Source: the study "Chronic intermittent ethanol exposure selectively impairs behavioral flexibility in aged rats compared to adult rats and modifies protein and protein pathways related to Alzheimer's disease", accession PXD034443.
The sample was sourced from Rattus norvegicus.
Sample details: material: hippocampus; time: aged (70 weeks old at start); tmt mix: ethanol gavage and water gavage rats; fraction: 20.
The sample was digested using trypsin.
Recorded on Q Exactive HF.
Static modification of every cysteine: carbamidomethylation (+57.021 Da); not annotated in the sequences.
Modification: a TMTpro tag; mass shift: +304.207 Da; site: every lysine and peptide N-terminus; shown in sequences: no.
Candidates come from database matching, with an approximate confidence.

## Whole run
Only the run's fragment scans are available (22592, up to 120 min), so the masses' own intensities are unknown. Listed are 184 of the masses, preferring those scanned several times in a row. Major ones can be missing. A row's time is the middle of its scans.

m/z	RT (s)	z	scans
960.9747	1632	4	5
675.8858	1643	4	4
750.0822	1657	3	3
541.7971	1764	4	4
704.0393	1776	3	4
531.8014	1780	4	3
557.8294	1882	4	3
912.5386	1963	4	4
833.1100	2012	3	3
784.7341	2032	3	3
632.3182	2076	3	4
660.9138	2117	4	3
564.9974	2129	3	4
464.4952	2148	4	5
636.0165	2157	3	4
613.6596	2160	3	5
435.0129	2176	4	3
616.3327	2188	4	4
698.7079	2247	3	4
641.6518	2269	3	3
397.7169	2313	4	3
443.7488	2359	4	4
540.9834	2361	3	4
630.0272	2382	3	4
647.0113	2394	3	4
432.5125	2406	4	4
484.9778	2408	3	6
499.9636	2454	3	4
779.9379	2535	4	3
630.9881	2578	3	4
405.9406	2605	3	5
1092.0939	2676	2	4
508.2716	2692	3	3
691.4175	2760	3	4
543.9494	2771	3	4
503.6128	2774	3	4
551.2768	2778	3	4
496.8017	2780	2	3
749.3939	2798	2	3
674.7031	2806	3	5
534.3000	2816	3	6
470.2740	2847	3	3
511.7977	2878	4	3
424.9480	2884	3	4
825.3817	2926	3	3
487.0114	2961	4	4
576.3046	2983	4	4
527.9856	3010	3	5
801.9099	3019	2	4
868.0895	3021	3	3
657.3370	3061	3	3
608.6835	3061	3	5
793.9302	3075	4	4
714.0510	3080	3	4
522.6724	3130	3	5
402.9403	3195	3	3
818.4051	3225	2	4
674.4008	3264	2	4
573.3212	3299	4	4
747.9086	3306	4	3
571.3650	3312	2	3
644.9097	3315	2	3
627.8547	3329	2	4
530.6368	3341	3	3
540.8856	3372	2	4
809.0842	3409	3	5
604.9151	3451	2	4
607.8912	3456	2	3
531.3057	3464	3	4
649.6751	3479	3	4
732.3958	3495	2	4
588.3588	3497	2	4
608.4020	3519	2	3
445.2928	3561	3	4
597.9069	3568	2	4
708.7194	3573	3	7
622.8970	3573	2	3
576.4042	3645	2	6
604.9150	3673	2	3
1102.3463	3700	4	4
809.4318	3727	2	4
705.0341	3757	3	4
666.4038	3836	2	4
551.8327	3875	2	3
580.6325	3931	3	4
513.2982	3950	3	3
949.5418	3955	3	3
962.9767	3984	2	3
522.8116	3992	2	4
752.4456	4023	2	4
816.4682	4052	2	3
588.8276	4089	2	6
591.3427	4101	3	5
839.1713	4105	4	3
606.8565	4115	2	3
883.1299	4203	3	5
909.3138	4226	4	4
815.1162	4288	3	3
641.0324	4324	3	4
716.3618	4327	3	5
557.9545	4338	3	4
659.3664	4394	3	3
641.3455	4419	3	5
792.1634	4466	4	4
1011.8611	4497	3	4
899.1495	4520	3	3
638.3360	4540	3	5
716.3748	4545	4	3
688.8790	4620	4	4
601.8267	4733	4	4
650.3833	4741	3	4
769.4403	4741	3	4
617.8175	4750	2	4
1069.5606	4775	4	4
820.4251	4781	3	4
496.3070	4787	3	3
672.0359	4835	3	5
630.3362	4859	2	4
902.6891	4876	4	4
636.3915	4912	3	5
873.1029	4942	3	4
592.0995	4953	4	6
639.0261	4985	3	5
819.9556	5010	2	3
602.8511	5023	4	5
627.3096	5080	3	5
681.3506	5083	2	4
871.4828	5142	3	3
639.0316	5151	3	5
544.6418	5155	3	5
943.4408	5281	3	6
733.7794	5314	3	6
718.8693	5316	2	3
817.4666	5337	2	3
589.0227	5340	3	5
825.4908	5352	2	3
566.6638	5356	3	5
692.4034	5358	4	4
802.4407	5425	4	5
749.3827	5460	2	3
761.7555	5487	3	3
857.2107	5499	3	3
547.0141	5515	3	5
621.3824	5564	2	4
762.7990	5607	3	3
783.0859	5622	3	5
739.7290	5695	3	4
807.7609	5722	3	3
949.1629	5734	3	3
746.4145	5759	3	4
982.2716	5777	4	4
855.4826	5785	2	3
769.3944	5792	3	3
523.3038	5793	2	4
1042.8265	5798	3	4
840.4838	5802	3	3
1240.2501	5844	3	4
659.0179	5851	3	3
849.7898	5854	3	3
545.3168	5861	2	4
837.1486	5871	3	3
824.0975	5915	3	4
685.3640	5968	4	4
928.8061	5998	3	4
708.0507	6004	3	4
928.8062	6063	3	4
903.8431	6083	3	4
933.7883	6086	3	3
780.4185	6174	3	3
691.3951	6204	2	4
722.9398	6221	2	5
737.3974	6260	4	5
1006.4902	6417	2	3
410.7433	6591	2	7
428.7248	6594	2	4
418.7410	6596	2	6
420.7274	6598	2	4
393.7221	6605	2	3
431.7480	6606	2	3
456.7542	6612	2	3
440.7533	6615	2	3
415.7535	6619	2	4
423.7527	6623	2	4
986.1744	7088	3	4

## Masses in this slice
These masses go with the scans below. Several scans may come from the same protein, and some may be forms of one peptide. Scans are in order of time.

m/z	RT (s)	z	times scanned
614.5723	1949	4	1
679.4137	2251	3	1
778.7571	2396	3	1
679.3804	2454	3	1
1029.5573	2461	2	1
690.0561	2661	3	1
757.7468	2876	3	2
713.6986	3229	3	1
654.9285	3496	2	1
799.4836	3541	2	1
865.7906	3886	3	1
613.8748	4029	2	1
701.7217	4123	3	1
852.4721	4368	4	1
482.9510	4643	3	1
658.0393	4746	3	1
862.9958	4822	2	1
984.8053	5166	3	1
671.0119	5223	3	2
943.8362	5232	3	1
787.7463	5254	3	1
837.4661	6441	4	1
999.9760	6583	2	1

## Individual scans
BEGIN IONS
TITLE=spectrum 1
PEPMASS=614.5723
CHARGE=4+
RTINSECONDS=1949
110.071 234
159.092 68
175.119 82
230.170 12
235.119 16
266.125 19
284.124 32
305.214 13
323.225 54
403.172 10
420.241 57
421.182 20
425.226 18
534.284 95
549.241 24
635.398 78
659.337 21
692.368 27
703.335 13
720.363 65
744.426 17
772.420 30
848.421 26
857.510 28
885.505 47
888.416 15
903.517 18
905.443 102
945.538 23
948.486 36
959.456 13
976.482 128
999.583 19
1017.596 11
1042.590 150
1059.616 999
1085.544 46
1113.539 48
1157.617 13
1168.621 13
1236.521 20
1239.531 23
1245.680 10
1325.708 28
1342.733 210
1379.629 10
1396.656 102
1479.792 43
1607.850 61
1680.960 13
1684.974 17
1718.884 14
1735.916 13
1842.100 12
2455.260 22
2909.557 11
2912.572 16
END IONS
Explained peaks: 110.071 [immonium H], 159.092 [immonium W], 175.119 [y1], 235.119 [int. HP], 266.125 [int. GAH], 284.124 [int. PAD], 305.214 [intact tag], 420.241 [b1], 421.182 [int. HPAD], 425.226 [int. PGNR], 534.284 [b2], 635.398 [y5], 659.337 [int. PGNRPH], 692.368 [a3], 703.335 [b3-NH3], 720.363 [b3], 848.421 [b4], 888.416 [b5-NH3], 905.443 [b5], 945.538 [y8-NH3], 948.486 [a6], 976.482 [b6], 1042.590 [y9-NH3], 1059.616 [y9], 1085.544 [a7], 1113.539 [b7], 1157.617 [y10-NH3], 1245.680 [y11], 1325.708 [y12-NH3], 1342.733 [y12], 1379.629 [b10-NH3], 1396.656 [b10], 1479.792 [y13], 1607.850 [y15], 1718.884 [y16-NH3], 1735.916 [y16], 2455.260 [prec]
Ranking:
#1 N[+0.9840]NWQGAHPADPGNRPHLIR | 95%

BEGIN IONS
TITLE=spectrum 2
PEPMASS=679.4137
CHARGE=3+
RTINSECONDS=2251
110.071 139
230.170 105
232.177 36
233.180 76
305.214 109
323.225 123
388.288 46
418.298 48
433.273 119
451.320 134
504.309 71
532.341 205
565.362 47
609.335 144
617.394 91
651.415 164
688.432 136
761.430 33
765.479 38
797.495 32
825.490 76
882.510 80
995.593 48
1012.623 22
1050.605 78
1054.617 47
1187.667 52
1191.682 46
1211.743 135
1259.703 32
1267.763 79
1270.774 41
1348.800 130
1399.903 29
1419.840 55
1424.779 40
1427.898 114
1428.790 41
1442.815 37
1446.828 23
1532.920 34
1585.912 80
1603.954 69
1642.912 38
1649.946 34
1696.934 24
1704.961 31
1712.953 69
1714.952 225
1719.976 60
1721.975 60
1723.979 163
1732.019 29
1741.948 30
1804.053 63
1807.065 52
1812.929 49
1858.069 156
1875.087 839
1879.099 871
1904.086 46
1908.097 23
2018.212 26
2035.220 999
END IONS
Explained peaks: no ion series assigned
Ranking: unknown

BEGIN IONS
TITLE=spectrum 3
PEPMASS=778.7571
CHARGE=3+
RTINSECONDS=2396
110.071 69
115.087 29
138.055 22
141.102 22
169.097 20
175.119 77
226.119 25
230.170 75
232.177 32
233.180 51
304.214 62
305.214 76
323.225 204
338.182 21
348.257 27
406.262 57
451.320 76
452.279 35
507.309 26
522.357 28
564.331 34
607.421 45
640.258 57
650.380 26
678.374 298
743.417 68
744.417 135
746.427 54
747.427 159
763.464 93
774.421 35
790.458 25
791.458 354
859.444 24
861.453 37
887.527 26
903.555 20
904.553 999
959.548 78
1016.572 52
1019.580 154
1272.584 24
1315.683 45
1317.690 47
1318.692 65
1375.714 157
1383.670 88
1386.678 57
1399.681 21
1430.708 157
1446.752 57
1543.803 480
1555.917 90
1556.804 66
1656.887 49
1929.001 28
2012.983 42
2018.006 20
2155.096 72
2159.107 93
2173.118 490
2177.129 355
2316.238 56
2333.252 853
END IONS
Explained peaks: 141.102 [int. PA-CO], 169.097 [int. PA], 175.119 [y1], 226.119 [int. PAG], 304.214 [y2++], 305.214 [intact tag], 406.262 [b1], 507.309 [b2], 564.331 [b3], 607.421 [y2], 650.380 [a4], 678.374 [b4], 763.464 [a5], 791.458 [b5], 887.527 [y5-NH3], 904.553 [y5], 959.548 [b7], 1016.572 [b8], 1019.580 [y6], 1315.683 [b11], 1318.692 [y9], 1375.714 [y10], 1430.708 [b12], 1446.752 [y11], 1543.803 [y12], 1656.887 [y13], 1929.001 [y16]
Ranking:
#1 TTGNLPAGPSDDPAEKR | 99%

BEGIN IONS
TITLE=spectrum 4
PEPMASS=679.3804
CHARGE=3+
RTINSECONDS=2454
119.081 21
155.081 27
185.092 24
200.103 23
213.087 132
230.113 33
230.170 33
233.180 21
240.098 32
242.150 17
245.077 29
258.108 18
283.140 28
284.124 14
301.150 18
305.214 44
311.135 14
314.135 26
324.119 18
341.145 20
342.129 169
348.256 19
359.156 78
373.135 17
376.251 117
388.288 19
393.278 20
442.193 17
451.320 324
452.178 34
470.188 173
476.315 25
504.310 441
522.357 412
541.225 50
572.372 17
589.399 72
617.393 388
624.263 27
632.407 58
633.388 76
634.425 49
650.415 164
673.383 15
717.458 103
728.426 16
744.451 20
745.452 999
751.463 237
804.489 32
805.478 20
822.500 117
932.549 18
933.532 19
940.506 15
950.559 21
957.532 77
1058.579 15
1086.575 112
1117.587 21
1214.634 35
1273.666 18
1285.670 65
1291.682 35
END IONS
Explained peaks: 185.092 [int. PD-CO], 200.103 [int. QA], 213.087 [int. PD], 230.113 [int. TQ], 240.098 [int. EQ-H2O], 242.150 [int. QI], 245.077 [int. DE], 258.108 [int. EQ], 283.140 [int. QAT-H2O], 301.150 [int. QAT], 305.214 [intact tag], 324.119 [int. PDE-H2O], 341.145 [int. QPD], 342.129 [int. PDE], 348.256 [a1], 373.135 [int. DEQ], 376.251 [b1], 451.320 [y1], 470.188 [int. QPDE], 476.315 [a2], 504.310 [b2], 522.357 [y2], 541.225 [int. PDEQA], 589.399 [a3], 617.393 [b3], 632.407 [y3-H2O], 633.388 [y3-NH3], 650.415 [y3], 673.383 [prec-H2O+++], 717.458 [a4], 728.426 [b4-NH3], 745.452 [b4], 751.463 [y4], 804.489 [y5-H2O], 805.478 [y5-NH3], 822.500 [y5], 932.549 [y6-H2O], 933.532 [y6-NH3], 940.506 [b6-NH3], 950.559 [y6], 957.532 [b6], 1058.579 [a7], 1086.575 [b7], 1214.634 [b8], 1273.666 [y9-H2O], 1285.670 [b9], 1291.682 [y9]
Ranking:
#1 AQIQPDEQATQAK | 99%

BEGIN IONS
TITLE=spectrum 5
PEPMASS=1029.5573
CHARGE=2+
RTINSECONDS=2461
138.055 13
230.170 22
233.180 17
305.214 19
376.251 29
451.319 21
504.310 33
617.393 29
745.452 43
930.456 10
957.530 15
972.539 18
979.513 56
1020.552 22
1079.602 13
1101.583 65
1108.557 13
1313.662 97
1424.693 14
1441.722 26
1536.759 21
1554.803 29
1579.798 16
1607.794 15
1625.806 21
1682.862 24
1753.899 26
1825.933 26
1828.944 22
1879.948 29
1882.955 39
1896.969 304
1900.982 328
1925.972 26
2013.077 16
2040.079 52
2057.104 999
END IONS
Compared with scan 4, the neutral mass is about 21.98 Da heavier. The peaks in common include that scan's b1, b2, b3, b4, b6 and y1. Moved by the same mass: scan 4's b7 to 1108.557, y9 to 1313.662.
Explained peaks: 305.214 [intact tag], 376.251 [b1], 451.319 [y1], 504.310 [b2], 617.393 [b3], 745.452 [b4], 957.530 [b6], 1020.552 [prec-H2O++], 1101.583 [y7], 1108.557 [b7], 1313.662 [y9], 1424.693 [y10-NH3], 1441.722 [y10], 1536.759 [b11], 1554.803 [y11], 1579.798 [a12], 1607.794 [b12], 1682.862 [y12]
Ranking:
#1 AQIQPDEQATQAK, carrying a sodium ion in place of a proton (+21.982 Da) at an undetermined site | 90%

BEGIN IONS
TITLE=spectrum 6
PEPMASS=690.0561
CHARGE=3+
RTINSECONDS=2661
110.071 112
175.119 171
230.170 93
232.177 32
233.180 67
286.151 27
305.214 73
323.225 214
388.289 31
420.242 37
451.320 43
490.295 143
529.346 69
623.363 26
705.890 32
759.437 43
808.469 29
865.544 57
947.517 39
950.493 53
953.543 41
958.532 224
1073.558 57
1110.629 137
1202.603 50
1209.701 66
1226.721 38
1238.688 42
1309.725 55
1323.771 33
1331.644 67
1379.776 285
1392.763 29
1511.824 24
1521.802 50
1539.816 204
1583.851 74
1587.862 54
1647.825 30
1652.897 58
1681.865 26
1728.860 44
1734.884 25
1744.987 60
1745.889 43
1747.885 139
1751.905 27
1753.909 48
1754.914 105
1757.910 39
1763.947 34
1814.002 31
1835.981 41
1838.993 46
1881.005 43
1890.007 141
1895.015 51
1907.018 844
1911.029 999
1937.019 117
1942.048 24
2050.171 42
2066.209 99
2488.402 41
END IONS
Explained peaks: 175.119 [y1], 286.151 [y2-NH3], 305.214 [intact tag], 529.346 [y4], 705.890 [b7++], 759.437 [y6], 947.517 [b11++], 958.532 [y8], 1073.558 [y9], 1110.629 [b4], 1202.603 [y10], 1238.688 [b5], 1309.725 [b6], 1331.644 [y11], 1392.763 [b7-H2O], 1511.824 [a8], 1521.802 [b8-H2O], 1539.816 [b8], 1652.897 [b9]
Ranking:
#1 KEEDQATEILQR | 99%

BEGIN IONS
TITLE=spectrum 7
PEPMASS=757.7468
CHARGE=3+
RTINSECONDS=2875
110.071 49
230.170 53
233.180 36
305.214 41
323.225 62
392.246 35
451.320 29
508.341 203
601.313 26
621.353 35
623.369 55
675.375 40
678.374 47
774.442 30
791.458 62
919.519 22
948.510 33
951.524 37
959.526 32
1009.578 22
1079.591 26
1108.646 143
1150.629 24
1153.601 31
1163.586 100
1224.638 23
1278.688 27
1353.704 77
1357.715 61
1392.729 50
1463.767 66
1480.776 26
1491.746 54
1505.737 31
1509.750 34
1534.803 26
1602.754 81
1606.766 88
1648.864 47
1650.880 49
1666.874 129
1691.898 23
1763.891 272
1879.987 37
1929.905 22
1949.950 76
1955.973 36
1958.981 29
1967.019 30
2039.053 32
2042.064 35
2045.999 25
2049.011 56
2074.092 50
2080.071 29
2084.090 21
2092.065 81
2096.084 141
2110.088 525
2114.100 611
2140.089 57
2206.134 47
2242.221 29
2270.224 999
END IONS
Explained peaks: 305.214 [intact tag], 392.246 [b1], 451.320 [y1], 508.341 [y2], 621.353 [b3], 623.369 [y3], 678.374 [b4], 791.458 [b5], 919.519 [b6], 1009.578 [y6], 1108.646 [y7], 1163.586 [b8], 1480.776 [y10], 1648.864 [b12], 1650.880 [y12], 1763.891 [b13], 1879.987 [y14]
Ranking:
#1 STQGLQEDVMVRDGK | 99%

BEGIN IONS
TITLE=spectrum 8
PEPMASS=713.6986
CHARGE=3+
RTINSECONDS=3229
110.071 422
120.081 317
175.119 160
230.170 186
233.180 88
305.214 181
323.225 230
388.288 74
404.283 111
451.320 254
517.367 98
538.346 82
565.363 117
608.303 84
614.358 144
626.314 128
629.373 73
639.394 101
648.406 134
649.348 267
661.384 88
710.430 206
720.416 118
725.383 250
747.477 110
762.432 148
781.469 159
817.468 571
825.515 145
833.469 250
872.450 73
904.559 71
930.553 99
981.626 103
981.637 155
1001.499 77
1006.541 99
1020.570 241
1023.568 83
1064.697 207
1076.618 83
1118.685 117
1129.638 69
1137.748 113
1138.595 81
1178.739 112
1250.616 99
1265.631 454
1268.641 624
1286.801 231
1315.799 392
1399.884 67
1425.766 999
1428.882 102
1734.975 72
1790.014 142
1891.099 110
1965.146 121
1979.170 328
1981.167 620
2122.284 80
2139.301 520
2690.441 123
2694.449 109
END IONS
Explained peaks: 110.071 [immonium H], 120.081 [immonium F], 175.119 [y1], 305.214 [intact tag], 538.346 [y4], 608.303 [b3-H2O], 626.314 [b3], 639.394 [y5], 661.384 [b4-CH4SO], 710.430 [y6], 725.383 [b4], 781.469 [y7], 872.450 [b5], 1001.499 [b6], 1006.541 [y9-NH3], 1023.568 [y9], 1138.595 [y10], 1250.616 [y11-NH3]
Ranking:
#1 M[+15.9949]SSVFEDQNAATHLIR | 99%
Probably co-isolated: AASDIAM[+15.9949]TELPPTHPIR (3+, m/z 714.05): 649.348 [b4], 720.416 [y6], 762.432 [b5], 817.468 [y7], 833.469 [b6], 930.553 [y8]

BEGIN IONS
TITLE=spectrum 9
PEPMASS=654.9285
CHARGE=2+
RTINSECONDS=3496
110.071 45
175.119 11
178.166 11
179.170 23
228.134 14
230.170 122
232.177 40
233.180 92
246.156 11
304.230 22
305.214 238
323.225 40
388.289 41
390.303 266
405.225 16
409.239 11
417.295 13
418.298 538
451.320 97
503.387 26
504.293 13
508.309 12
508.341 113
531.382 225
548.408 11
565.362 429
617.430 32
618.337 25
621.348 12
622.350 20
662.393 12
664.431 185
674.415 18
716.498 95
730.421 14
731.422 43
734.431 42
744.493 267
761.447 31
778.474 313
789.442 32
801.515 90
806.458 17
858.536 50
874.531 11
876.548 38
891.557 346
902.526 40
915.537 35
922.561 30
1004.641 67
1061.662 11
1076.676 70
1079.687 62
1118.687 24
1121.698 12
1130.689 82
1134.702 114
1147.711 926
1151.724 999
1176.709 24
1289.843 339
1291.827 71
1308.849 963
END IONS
Explained peaks: 305.214 [intact tag], 390.303 [a1], 418.298 [b1], 451.320 [y1], 503.387 [a2], 508.341 [y2], 531.382 [b2], 565.362 [y3], 617.430 [a3], 664.431 [y4], 716.498 [a4], 744.493 [b4], 761.447 [y5-NH3], 778.474 [y5], 801.515 [b5], 858.536 [b6], 874.531 [y6-NH3], 891.557 [y6], 1308.849 [prec]
Ranking:
#1 IINVGGK | 99%

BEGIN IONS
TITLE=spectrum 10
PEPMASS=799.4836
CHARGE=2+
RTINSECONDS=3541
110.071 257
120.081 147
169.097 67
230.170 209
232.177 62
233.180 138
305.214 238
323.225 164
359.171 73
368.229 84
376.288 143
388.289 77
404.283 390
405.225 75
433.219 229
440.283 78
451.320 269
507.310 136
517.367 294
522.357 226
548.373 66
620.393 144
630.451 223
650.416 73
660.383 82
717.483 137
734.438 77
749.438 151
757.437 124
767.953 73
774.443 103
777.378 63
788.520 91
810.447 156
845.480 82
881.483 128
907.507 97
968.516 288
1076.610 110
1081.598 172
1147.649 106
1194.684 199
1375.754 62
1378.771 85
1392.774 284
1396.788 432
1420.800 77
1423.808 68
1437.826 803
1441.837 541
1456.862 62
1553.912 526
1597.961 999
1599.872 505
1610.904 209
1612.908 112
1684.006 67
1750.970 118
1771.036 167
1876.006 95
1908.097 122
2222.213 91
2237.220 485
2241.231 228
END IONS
Explained peaks: 305.214 [intact tag], 376.288 [a1], 404.283 [b1], 451.320 [y1], 517.367 [b2], 522.357 [y2], 630.451 [b3], 650.416 [y3], 717.483 [b4], 788.520 [b5], 810.447 [y4], 881.483 [y5], 968.516 [y6], 1076.610 [b7], 1081.598 [y7], 1147.649 [b8], 1194.684 [y8], 1597.961 [prec]
Ranking:
#1 VLLSACQAK | 99%

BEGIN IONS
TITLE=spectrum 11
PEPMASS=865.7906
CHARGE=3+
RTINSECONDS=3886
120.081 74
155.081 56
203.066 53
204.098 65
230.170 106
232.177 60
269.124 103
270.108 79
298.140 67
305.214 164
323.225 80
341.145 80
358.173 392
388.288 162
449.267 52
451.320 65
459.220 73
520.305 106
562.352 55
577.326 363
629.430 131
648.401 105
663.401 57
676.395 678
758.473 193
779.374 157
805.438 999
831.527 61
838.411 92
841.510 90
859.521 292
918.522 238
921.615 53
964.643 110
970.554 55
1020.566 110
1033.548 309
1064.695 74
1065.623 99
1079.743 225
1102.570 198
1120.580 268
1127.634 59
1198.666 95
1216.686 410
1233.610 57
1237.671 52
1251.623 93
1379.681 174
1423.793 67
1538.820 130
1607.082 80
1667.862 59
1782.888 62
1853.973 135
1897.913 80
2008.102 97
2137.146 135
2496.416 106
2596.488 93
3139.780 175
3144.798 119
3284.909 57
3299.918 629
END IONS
Explained peaks: 155.081 [int. PG], 203.066 [int. N[+0.9840]S], 204.098 [y2], 269.124 [int. PGN], 305.214 [intact tag], 341.145 [y4-NH3], 358.173 [y4], 449.267 [b2], 459.220 [y5], 520.305 [b3], 562.352 [int. KE], 577.326 [b4], 629.430 [int. PVK], 648.401 [a5], 663.401 [int. KET], 676.395 [b5], 758.473 [int. PVKE], 805.438 [b6], 859.521 [int. PVKET], 918.522 [b7], 1020.566 [y7], 1033.548 [b8], 1102.570 [b9-H2O], 1120.580 [b9], 1198.666 [y9-H2O], 1216.686 [y9], 1233.610 [b10-H2O], 1251.623 [b10], 1379.681 [b11], 2008.102 [b14], 2137.146 [b15]
Ranking:
#1 GSAGVELN[+0.9840]SMQPVKETPGNA | 99%

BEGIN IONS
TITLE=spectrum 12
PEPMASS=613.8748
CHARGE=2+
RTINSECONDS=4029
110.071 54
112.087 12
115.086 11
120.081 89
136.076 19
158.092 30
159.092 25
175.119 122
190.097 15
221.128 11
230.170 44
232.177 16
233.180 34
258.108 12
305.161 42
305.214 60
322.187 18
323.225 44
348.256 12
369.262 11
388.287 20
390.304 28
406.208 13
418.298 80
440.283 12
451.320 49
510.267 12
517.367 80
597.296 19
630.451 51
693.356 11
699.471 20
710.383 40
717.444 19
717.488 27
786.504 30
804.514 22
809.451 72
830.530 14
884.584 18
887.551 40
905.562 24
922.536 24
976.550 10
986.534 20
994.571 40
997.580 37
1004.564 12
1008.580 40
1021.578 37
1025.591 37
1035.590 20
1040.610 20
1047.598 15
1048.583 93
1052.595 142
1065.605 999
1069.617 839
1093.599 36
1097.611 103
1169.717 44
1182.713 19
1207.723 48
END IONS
Explained peaks: 112.087 [immonium R-NH3], 120.081 [immonium F], 158.092 [y1-NH3], 175.119 [y1], 305.161 [y2-NH3], 305.214 [intact tag], 322.187 [y2], 390.304 [a1], 406.208 [y3-NH3], 418.298 [b1], 510.267 [y4], 517.367 [b2], 597.296 [y5], 630.451 [b3], 693.356 [y6-NH3], 699.471 [b4-H2O], 710.383 [y6], 717.488 [b4], 786.504 [b5-H2O], 804.514 [b5], 809.451 [y7], 887.551 [b6-H2O], 905.562 [b6]
Ranking:
#1 LVLSSTFR | 99%

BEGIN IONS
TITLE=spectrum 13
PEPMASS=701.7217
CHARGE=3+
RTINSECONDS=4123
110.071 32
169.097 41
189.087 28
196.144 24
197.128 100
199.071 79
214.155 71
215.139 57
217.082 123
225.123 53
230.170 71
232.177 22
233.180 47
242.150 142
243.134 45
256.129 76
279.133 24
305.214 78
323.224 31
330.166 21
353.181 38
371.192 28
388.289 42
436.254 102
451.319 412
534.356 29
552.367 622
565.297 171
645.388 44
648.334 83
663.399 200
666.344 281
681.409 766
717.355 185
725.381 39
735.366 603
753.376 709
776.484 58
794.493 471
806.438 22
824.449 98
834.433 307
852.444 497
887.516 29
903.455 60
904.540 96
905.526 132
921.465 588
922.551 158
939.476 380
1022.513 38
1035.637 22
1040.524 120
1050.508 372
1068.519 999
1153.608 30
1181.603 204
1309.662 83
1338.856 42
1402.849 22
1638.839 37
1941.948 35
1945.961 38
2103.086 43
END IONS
Explained peaks: 189.087 [int. TS], 199.071 [int. SE-H2O], 214.155 [int. IQ-CO], 215.139 [int. EI-CO], 217.082 [int. SE], 225.123 [int. EI-H2O], 242.150 [int. IQ], 243.134 [int. EI], 305.214 [intact tag], 330.166 [int. SEI], 353.181 [int. EIQ-H2O], 371.192 [int. EIQ], 436.254 [b1], 451.319 [y1], 534.356 [y2-H2O], 552.367 [y2], 565.297 [b2], 648.334 [b3-H2O], 663.399 [y3-H2O], 666.344 [b3], 681.409 [y3], 725.381 [a4], 735.366 [b4-H2O], 753.376 [b4], 776.484 [y4-H2O], 794.493 [y4], 824.449 [a5], 834.433 [b5-H2O], 852.444 [b5], 904.540 [y5-H2O], 905.526 [y5-NH3], 921.465 [b6-H2O], 922.551 [y5], 939.476 [b6], 1035.637 [y6], 1040.524 [a7], 1050.508 [b7-H2O], 1068.519 [b7], 1153.608 [a8], 1181.603 [b8], 1309.662 [b9]
Ranking:
#1 METSVSEIQIETK | 99%

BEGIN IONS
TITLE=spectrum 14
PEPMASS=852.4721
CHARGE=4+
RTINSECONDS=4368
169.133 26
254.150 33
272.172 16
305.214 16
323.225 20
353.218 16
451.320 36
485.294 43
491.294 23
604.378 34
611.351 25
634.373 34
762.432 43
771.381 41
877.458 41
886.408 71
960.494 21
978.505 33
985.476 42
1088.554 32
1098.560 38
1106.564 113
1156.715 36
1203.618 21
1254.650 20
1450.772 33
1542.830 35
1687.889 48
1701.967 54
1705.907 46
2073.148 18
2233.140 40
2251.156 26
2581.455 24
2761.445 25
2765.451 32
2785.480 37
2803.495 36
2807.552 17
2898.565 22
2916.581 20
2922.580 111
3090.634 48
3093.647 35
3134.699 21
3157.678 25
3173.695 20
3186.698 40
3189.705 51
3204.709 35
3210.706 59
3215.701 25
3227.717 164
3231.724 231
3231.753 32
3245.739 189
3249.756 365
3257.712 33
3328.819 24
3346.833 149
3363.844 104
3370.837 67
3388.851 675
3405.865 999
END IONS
Explained peaks: 272.172 [y2], 305.214 [intact tag], 485.294 [y4], 491.294 [b1], 604.378 [b2], 1156.715 [b7], 1687.889 [y17-H2O], 1701.967 [b12], 1705.907 [y17], 2073.148 [b17], 2233.140 [y22-H2O], 2251.156 [y22], 2581.455 [b22], 2785.480 [y27-H2O], 2803.495 [y27], 2807.552 [b24], 2898.565 [y28-H2O], 2916.581 [y28], 2922.580 [b25], 3215.701 [b28-NH3]
Ranking:
#1 WLPVSLRPVYADAAGTALPAARPEDGRPR | 90%

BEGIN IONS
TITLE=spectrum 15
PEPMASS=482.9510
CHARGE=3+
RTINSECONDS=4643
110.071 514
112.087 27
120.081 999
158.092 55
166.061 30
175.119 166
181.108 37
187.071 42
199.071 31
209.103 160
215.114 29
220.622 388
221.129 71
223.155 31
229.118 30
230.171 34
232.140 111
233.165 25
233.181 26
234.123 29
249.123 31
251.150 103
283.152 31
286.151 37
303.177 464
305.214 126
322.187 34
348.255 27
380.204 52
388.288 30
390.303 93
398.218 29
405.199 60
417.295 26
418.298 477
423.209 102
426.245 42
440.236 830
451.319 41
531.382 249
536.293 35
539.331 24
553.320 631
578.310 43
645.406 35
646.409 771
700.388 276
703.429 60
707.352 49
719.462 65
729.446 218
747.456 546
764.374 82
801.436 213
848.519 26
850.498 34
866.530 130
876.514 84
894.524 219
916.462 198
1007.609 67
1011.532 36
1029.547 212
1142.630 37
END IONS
Explained peaks: 110.071 [immonium H], 112.087 [immonium R-NH3], 120.081 [immonium F], 158.092 [y1-NH3], 175.119 [y1], 181.108 [int. HA-CO], 209.103 [int. HA], 215.114 [y2-NH3], 220.622 [y4++], 221.129 [int. TF-CO], 223.155 [int. LH-CO], 229.118 [int. LD], 232.140 [y2], 249.123 [int. TF], 251.150 [int. LH], 286.151 [y3-NH3], 303.177 [y3], 305.214 [intact tag], 322.187 [int. LHA], 390.303 [a1], 398.218 [int. FLH], 418.298 [b1], 423.209 [y4-NH3], 440.236 [y4], 531.382 [b2], 536.293 [y5-NH3], 553.320 [y5], 646.409 [b3], 700.388 [y6], 719.462 [a4], 729.446 [b4-H2O], 747.456 [b4], 801.436 [y7], 866.530 [a5], 876.514 [b5-H2O], 894.524 [b5], 916.462 [y8], 1007.609 [b6], 1011.532 [y9-H2O], 1029.547 [y9]
Ranking:
#1 LLDTFLHAGR | 99%

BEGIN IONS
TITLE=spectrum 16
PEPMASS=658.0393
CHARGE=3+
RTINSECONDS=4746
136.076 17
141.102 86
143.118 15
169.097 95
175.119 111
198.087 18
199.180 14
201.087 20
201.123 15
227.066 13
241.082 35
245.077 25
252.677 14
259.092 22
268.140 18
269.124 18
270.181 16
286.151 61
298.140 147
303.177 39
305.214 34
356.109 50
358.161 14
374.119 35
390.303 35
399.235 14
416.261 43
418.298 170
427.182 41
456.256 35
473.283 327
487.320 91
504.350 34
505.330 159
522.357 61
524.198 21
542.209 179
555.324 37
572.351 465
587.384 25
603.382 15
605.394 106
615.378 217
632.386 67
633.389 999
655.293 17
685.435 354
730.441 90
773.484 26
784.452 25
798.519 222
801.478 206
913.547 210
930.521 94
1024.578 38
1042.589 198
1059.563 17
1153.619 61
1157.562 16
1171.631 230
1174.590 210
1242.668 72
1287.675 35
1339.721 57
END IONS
Explained peaks: 141.102 [int. PA-CO], 169.097 [int. PA], 175.119 [y1], 201.087 [int. AE], 227.066 [int. ED-H2O], 241.082 [int. EE-H2O], 245.077 [int. ED], 259.092 [int. EE], 270.181 [int. IVG], 286.151 [y2-NH3], 298.140 [int. PAE], 303.177 [y2], 305.214 [intact tag], 356.109 [int. EED-H2O], 358.161 [int. EDL], 374.119 [int. EED], 390.303 [a1], 399.235 [y3-NH3], 416.261 [y3], 418.298 [b1], 427.182 [int. PAEE], 456.256 [y4-NH3], 473.283 [y4], 487.320 [b2-H2O], 505.330 [b2], 542.209 [int. PAEED], 555.324 [y5-NH3], 572.351 [y5], 605.394 [a3], 615.378 [b3-H2O], 633.389 [b3], 655.293 [int. PAEEDL], 685.435 [y6], 730.441 [b4], 773.484 [a5], 784.452 [b5-NH3], 798.519 [y7], 801.478 [b5], 913.547 [y8], 930.521 [b6], 1024.578 [y9-H2O], 1042.589 [y9], 1059.563 [b7], 1153.619 [y10-H2O], 1157.562 [b8-NH3], 1171.631 [y10], 1174.590 [b8], 1242.668 [y11], 1287.675 [b9], 1339.721 [y12]
Ranking:
#1 LSQPAEEDLIVGLQR | 99%

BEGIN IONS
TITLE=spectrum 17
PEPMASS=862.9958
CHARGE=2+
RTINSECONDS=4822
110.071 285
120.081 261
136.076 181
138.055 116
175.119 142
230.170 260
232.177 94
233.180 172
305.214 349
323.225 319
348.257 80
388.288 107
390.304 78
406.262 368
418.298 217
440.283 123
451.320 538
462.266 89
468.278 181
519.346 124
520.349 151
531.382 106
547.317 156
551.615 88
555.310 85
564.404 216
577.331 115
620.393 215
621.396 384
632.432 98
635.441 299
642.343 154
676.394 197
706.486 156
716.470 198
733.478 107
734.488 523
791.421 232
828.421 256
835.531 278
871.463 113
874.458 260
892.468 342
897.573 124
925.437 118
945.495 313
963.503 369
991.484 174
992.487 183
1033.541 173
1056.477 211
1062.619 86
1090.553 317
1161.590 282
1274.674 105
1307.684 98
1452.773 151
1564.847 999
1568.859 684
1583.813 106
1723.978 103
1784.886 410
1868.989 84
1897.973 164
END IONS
Explained peaks: 136.076 [immonium Y], 305.214 [intact tag], 440.283 [a1], 451.320 [y1], 468.278 [b1], 555.310 [b2], 564.404 [y2], 577.331 [y7-NH3++], 635.441 [y3], 642.343 [b3], 828.421 [b4], 897.573 [y5], 991.484 [b5], 992.487 [b5 isotope], 1090.553 [b6], 1161.590 [b7], 1274.674 [b8]
Ranking:
#1 YSSWYVALK | 99%

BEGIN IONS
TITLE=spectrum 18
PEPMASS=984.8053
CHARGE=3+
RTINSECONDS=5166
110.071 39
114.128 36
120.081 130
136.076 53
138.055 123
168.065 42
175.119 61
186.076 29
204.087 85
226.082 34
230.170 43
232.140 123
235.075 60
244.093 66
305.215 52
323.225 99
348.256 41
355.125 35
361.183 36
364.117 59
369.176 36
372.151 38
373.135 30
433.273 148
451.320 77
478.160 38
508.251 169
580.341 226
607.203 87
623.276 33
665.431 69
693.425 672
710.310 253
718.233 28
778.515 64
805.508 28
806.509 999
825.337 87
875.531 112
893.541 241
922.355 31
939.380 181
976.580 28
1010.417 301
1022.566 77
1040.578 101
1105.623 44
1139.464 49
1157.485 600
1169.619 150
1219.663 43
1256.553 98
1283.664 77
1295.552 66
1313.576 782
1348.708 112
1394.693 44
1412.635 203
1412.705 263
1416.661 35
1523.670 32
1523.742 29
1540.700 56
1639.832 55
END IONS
Explained peaks: 120.081 [immonium F], 175.119 [y1], 226.082 [int. EN-H2O], 232.140 [y2], 235.075 [int. SM[+15.9949]], 244.093 [int. EN], 305.215 [intact tag], 355.125 [int. ENE-H2O], 361.183 [y3], 364.117 [int. SM[+15.9949]E], 372.151 [int. NEQ], 373.135 [int. ENE], 433.273 [b1], 478.160 [int. SM[+15.9949]EN], 508.251 [y4], 580.341 [b2], 623.276 [y5], 665.431 [a3], 693.425 [b3], 710.310 [y6], 778.515 [a4], 806.509 [b4], 825.337 [y7], 875.531 [b5-H2O], 893.541 [b5], 922.355 [y8-NH3], 939.380 [y8], 976.580 [b6-CH4SO], 1010.417 [y9], 1022.566 [b6-H2O], 1040.578 [b6], 1105.623 [b7-CH4SO], 1157.485 [y10], 1169.619 [b7], 1219.663 [b8-CH4SO], 1256.553 [y11], 1283.664 [b8], 1313.576 [y12], 1348.708 [b9-CH4SO], 1394.693 [b9-H2O], 1412.635 [y13], 1412.705 [b9], 1523.670 [y14-NH3], 1523.742 [b10-NH3], 1540.700 [y14], 1639.832 [b11]
Ranking:
#1 QFLISM[+15.9949]ENEQVGVFANDSDFEGR | 99%

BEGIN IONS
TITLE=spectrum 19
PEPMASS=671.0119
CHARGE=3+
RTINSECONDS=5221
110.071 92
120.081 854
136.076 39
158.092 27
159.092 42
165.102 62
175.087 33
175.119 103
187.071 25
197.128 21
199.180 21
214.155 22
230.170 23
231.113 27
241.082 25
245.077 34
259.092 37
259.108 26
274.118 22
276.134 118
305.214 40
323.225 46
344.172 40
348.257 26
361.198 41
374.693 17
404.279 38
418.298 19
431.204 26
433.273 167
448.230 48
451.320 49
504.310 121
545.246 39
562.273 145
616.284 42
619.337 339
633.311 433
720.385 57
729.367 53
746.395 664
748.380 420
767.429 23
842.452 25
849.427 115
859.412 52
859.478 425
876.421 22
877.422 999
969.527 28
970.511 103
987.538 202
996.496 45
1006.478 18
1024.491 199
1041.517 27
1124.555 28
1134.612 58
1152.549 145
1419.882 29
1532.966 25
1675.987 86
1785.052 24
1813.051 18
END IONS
Explained peaks: 120.081 [immonium F], 158.092 [y1-NH3], 159.092 [immonium W], 175.119 [y1], 187.071 [int. AD], 241.082 [int. EE-H2O], 245.077 [int. DE], 259.092 [int. EE], 274.118 [int. SW], 276.134 [int. FQ], 305.214 [intact tag], 344.172 [y2-NH3], 361.198 [y2], 431.204 [y3-NH3], 433.273 [b1], 448.230 [y3], 504.310 [b2], 545.246 [y4-NH3], 562.273 [y4], 616.284 [y5-NH3], 619.337 [b3], 633.311 [y5], 720.385 [a4], 729.367 [y6-NH3], 746.395 [y6], 748.380 [b4], 842.452 [y7-NH3], 849.427 [a5], 859.412 [b5-H2O], 859.478 [y7], 877.422 [b5], 969.527 [y8-H2O], 970.511 [y8-NH3], 987.538 [y8], 996.496 [a6], 1006.478 [b6-H2O], 1024.491 [b6], 1124.555 [a7], 1134.612 [y9], 1152.549 [b7]
Ranking:
#1 QADEEFQILANSWR | 99%

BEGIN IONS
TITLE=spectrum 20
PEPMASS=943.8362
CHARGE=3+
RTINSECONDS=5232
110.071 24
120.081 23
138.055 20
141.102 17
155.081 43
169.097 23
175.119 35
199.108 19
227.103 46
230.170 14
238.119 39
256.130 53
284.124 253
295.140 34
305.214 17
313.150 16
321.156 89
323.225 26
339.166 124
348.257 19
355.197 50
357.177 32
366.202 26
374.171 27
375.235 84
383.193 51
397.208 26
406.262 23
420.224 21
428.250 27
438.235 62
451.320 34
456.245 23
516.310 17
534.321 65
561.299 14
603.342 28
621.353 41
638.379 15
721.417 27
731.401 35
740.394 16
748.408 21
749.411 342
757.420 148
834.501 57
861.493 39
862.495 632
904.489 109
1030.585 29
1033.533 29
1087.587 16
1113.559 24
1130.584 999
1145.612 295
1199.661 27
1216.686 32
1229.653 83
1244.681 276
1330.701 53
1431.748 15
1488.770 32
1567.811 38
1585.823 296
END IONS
Explained peaks: 120.081 [immonium F], 141.102 [int. PA-CO], 155.081 [int. PG], 169.097 [int. PA], 175.119 [y1], 199.108 [int. PE-CO], 227.103 [int. PE], 238.119 [int. PGT-H2O], 256.130 [int. PGT], 284.124 [int. PAD], 305.214 [intact tag], 355.197 [int. VPGT], 357.177 [int. PGTT], 374.171 [int. PEF], 375.235 [y3], 383.193 [int. PADV], 397.208 [int. LPAD], 406.262 [b1], 456.245 [int. PGTTV], 516.310 [b2-H2O], 534.321 [b2], 561.299 [y5], 603.342 [b3-H2O], 621.353 [b3], 721.417 [a4], 731.401 [b4-H2O], 740.394 [y7-NH3], 749.411 [b4], 757.420 [y7], 834.501 [a5], 862.495 [b5], 904.489 [y8], 1030.585 [b7], 1033.533 [y9], 1113.559 [y10-NH3], 1130.584 [y10], 1145.612 [b8], 1216.686 [a9], 1229.653 [y11], 1244.681 [b9], 1330.701 [y12], 1431.748 [y13], 1488.770 [y14], 1567.811 [y15-H2O], 1585.823 [y15]
Ranking:
#1 TQSQLPADVPGTTVPEFPVADSLR | 99%

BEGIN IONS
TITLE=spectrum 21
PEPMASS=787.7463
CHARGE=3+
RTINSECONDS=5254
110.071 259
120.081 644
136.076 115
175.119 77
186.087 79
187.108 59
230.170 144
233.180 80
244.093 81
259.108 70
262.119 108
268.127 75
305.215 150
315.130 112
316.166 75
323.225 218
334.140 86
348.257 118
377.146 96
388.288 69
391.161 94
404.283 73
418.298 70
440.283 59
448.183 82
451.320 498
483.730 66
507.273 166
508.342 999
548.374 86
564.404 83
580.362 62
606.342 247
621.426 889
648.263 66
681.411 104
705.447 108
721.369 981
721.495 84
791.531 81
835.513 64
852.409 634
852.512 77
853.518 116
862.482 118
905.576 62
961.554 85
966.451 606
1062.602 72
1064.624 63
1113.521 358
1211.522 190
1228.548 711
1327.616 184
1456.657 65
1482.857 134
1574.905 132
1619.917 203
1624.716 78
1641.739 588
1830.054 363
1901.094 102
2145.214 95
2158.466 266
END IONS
Explained peaks: 120.081 [immonium F], 186.087 [int. NA], 244.093 [int. EN], 262.119 [int. NF], 305.215 [intact tag], 315.130 [int. ENA], 377.146 [int. NFD], 451.320 [y1], 507.273 [b2], 508.342 [y2], 606.342 [b3], 621.426 [y3], 721.369 [b4], 791.531 [y5], 852.409 [b5], 905.576 [y6], 966.451 [b6], 1113.521 [b7], 1211.522 [b8-NH3], 1228.548 [b8], 1327.616 [b9], 1456.657 [b10], 1624.716 [b12-NH3], 1641.739 [b12]
Ranking:
#1 SDVDMNFDVENAVLGK | 99%

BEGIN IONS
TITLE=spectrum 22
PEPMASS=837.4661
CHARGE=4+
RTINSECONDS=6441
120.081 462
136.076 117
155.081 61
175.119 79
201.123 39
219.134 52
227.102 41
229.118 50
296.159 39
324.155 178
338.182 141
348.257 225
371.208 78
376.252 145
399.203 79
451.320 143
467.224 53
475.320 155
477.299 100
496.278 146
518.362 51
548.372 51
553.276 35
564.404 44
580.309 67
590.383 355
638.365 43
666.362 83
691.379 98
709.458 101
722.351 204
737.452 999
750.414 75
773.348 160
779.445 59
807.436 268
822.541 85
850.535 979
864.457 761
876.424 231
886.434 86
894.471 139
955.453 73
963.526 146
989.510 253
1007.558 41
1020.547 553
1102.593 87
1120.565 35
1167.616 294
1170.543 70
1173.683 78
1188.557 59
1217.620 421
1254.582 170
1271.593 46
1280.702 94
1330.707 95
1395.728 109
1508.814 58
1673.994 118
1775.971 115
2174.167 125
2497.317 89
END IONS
Explained peaks: 120.081 [immonium F], 136.076 [immonium Y], 155.081 [int. PG], 175.119 [y1], 201.123 [int. ID-CO], 227.102 [int. PE], 229.118 [int. ID], 324.155 [int. PPE], 338.182 [y2], 348.257 [a1], 376.252 [b1], 399.203 [int. PGPF], 467.224 [y3], 477.299 [b2], 496.278 [int. PGIID], 553.276 [int. PGPFPG], 580.309 [y4], 590.383 [b3], 709.458 [a4], 737.452 [b4], 750.414 [y6], 807.436 [y7], 822.541 [a5], 850.535 [b5], 864.457 [y8], 963.526 [y9], 1020.547 [y10], 1167.616 [y11], 1173.683 [b8], 1280.702 [y12], 1395.728 [y13], 1508.814 [y14], 1775.971 [y17], 2174.167 [y21], 2497.317 [y24]
Ranking:
#1 ATLFLPPEPGPFPGIIDLFGVGGGLLEYR | 99%

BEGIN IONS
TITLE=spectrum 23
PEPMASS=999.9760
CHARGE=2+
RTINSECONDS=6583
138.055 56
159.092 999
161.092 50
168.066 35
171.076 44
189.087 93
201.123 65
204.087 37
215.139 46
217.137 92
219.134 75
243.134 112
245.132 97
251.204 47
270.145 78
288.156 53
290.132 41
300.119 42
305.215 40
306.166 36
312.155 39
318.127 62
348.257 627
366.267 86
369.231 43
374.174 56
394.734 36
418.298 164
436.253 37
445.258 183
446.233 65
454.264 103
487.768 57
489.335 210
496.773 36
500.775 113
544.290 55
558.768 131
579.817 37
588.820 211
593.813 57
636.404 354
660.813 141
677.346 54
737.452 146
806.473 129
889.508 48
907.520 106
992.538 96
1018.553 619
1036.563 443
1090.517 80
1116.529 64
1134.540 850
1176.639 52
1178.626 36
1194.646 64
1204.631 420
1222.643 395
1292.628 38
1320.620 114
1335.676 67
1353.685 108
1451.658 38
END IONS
Explained peaks: 159.092 [immonium W], 161.092 [int. ST-CO], 171.076 [int. ST-H2O], 189.087 [int. ST], 201.123 [y2-H2O], 215.139 [int. LE-CO], 217.137 [int. ML-CO], 219.134 [y2], 243.134 [int. LE], 245.132 [int. ML], 288.156 [y3-H2O], 290.132 [int. WM-CO], 305.215 [intact tag], 306.166 [y3], 318.127 [int. WM], 374.174 [int. MLE], 418.298 [b1], 489.335 [b2], 636.404 [b3], 737.452 [b4], 806.473 [b5-H3PO4], 907.520 [b6-H3PO4], 1036.563 [b7-H3PO4], 1116.529 [b7-H2O], 1134.540 [b7], 1222.643 [b8-H3PO4], 1292.628 [a8], 1320.620 [b8], 1353.685 [b9-H3PO4], 1451.658 [b9]
Ranking:
#1 LAFTS[+79.9663]TEWMLESTV | 95%

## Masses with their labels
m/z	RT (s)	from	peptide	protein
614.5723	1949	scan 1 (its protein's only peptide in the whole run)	N[+0.9840]NWQGAHPADPGNRPHLIR	Mbp (rests on one peptide)
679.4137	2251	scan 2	unknown	-
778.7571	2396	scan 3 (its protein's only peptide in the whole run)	TTGNLPAGPSDDPAEKR	Fbxo44 (rests on one peptide)
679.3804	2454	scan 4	AQIQPDEQATQAK	Akap5
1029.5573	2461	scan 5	AQIQPDEQATQAK with a sodium ion in place of a proton (+21.982 Da) (unlocalised)	Akap5
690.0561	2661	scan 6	KEEDQATEILQR	Slc2a3
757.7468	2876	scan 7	STQGLQEDVMVRDGK	Akap5
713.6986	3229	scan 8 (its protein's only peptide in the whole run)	M[+15.9949]SSVFEDQNAATHLIR	Pdp1 (rests on one peptide)
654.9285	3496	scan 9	IINVGGK	Rab4a
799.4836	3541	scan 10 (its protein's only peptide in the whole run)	VLLSACQAK	Ankrd34b (rests on one peptide)
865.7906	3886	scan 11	GSAGVELN[+0.9840]SMQPVKETPGNA	Slc2a3
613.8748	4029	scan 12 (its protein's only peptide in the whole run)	LVLSSTFR	Abcc8 (rests on one peptide)
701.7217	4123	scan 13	METSVSEIQIETK	Akap5
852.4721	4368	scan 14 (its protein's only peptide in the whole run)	WLPVSLRPVYADAAGTALPAARPEDGRPR	Btbd17 (rests on one peptide)
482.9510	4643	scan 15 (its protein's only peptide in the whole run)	LLDTFLHAGR	Telo2 (rests on one peptide)
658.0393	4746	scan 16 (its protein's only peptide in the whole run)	LSQPAEEDLIVGLQR	Hdac6 (rests on one peptide)
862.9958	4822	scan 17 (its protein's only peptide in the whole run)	YSSWYVALK	Fgf2 (rests on one peptide)
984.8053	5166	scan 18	QFLISM[+15.9949]ENEQVGVFANDSDFEGR	Akap5
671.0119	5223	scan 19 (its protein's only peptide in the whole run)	QADEEFQILANSWR	Dolichyl-diphosphooligosaccharide--protein glycosyltransferase subunit MAGT1 (A6IV36) (rests on one peptide)
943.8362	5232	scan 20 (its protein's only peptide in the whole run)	TQSQLPADVPGTTVPEFPVADSLR	Dop1b (rests on one peptide)
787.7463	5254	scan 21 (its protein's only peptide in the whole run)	SDVDMNFDVENAVLGK	F13a1 (rests on one peptide)
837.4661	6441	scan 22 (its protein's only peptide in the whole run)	ATLFLPPEPGPFPGIIDLFGVGGGLLEYR	Acot1 (rests on one peptide)
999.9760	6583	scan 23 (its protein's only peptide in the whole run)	LAFTS[+79.9663]TEWMLESTV	Lrfn1 (rests on one peptide)

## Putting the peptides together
- Scans 4, 5, 7, 13 and 18: 4 peptides of A-kinase anchoring protein 5 (Akap5, A0ABK0M644). These scans cover residues 8-20, 165-192 and 655-677 of its 721 residues.
- Scans 6 and 11: 2 peptides of Solute carrier family 2, facilitated glucose transporter member 3 (Slc2a3, A0A0G2JVB0). These scans cover residues 219-230 and 476-495 of its 495 residues.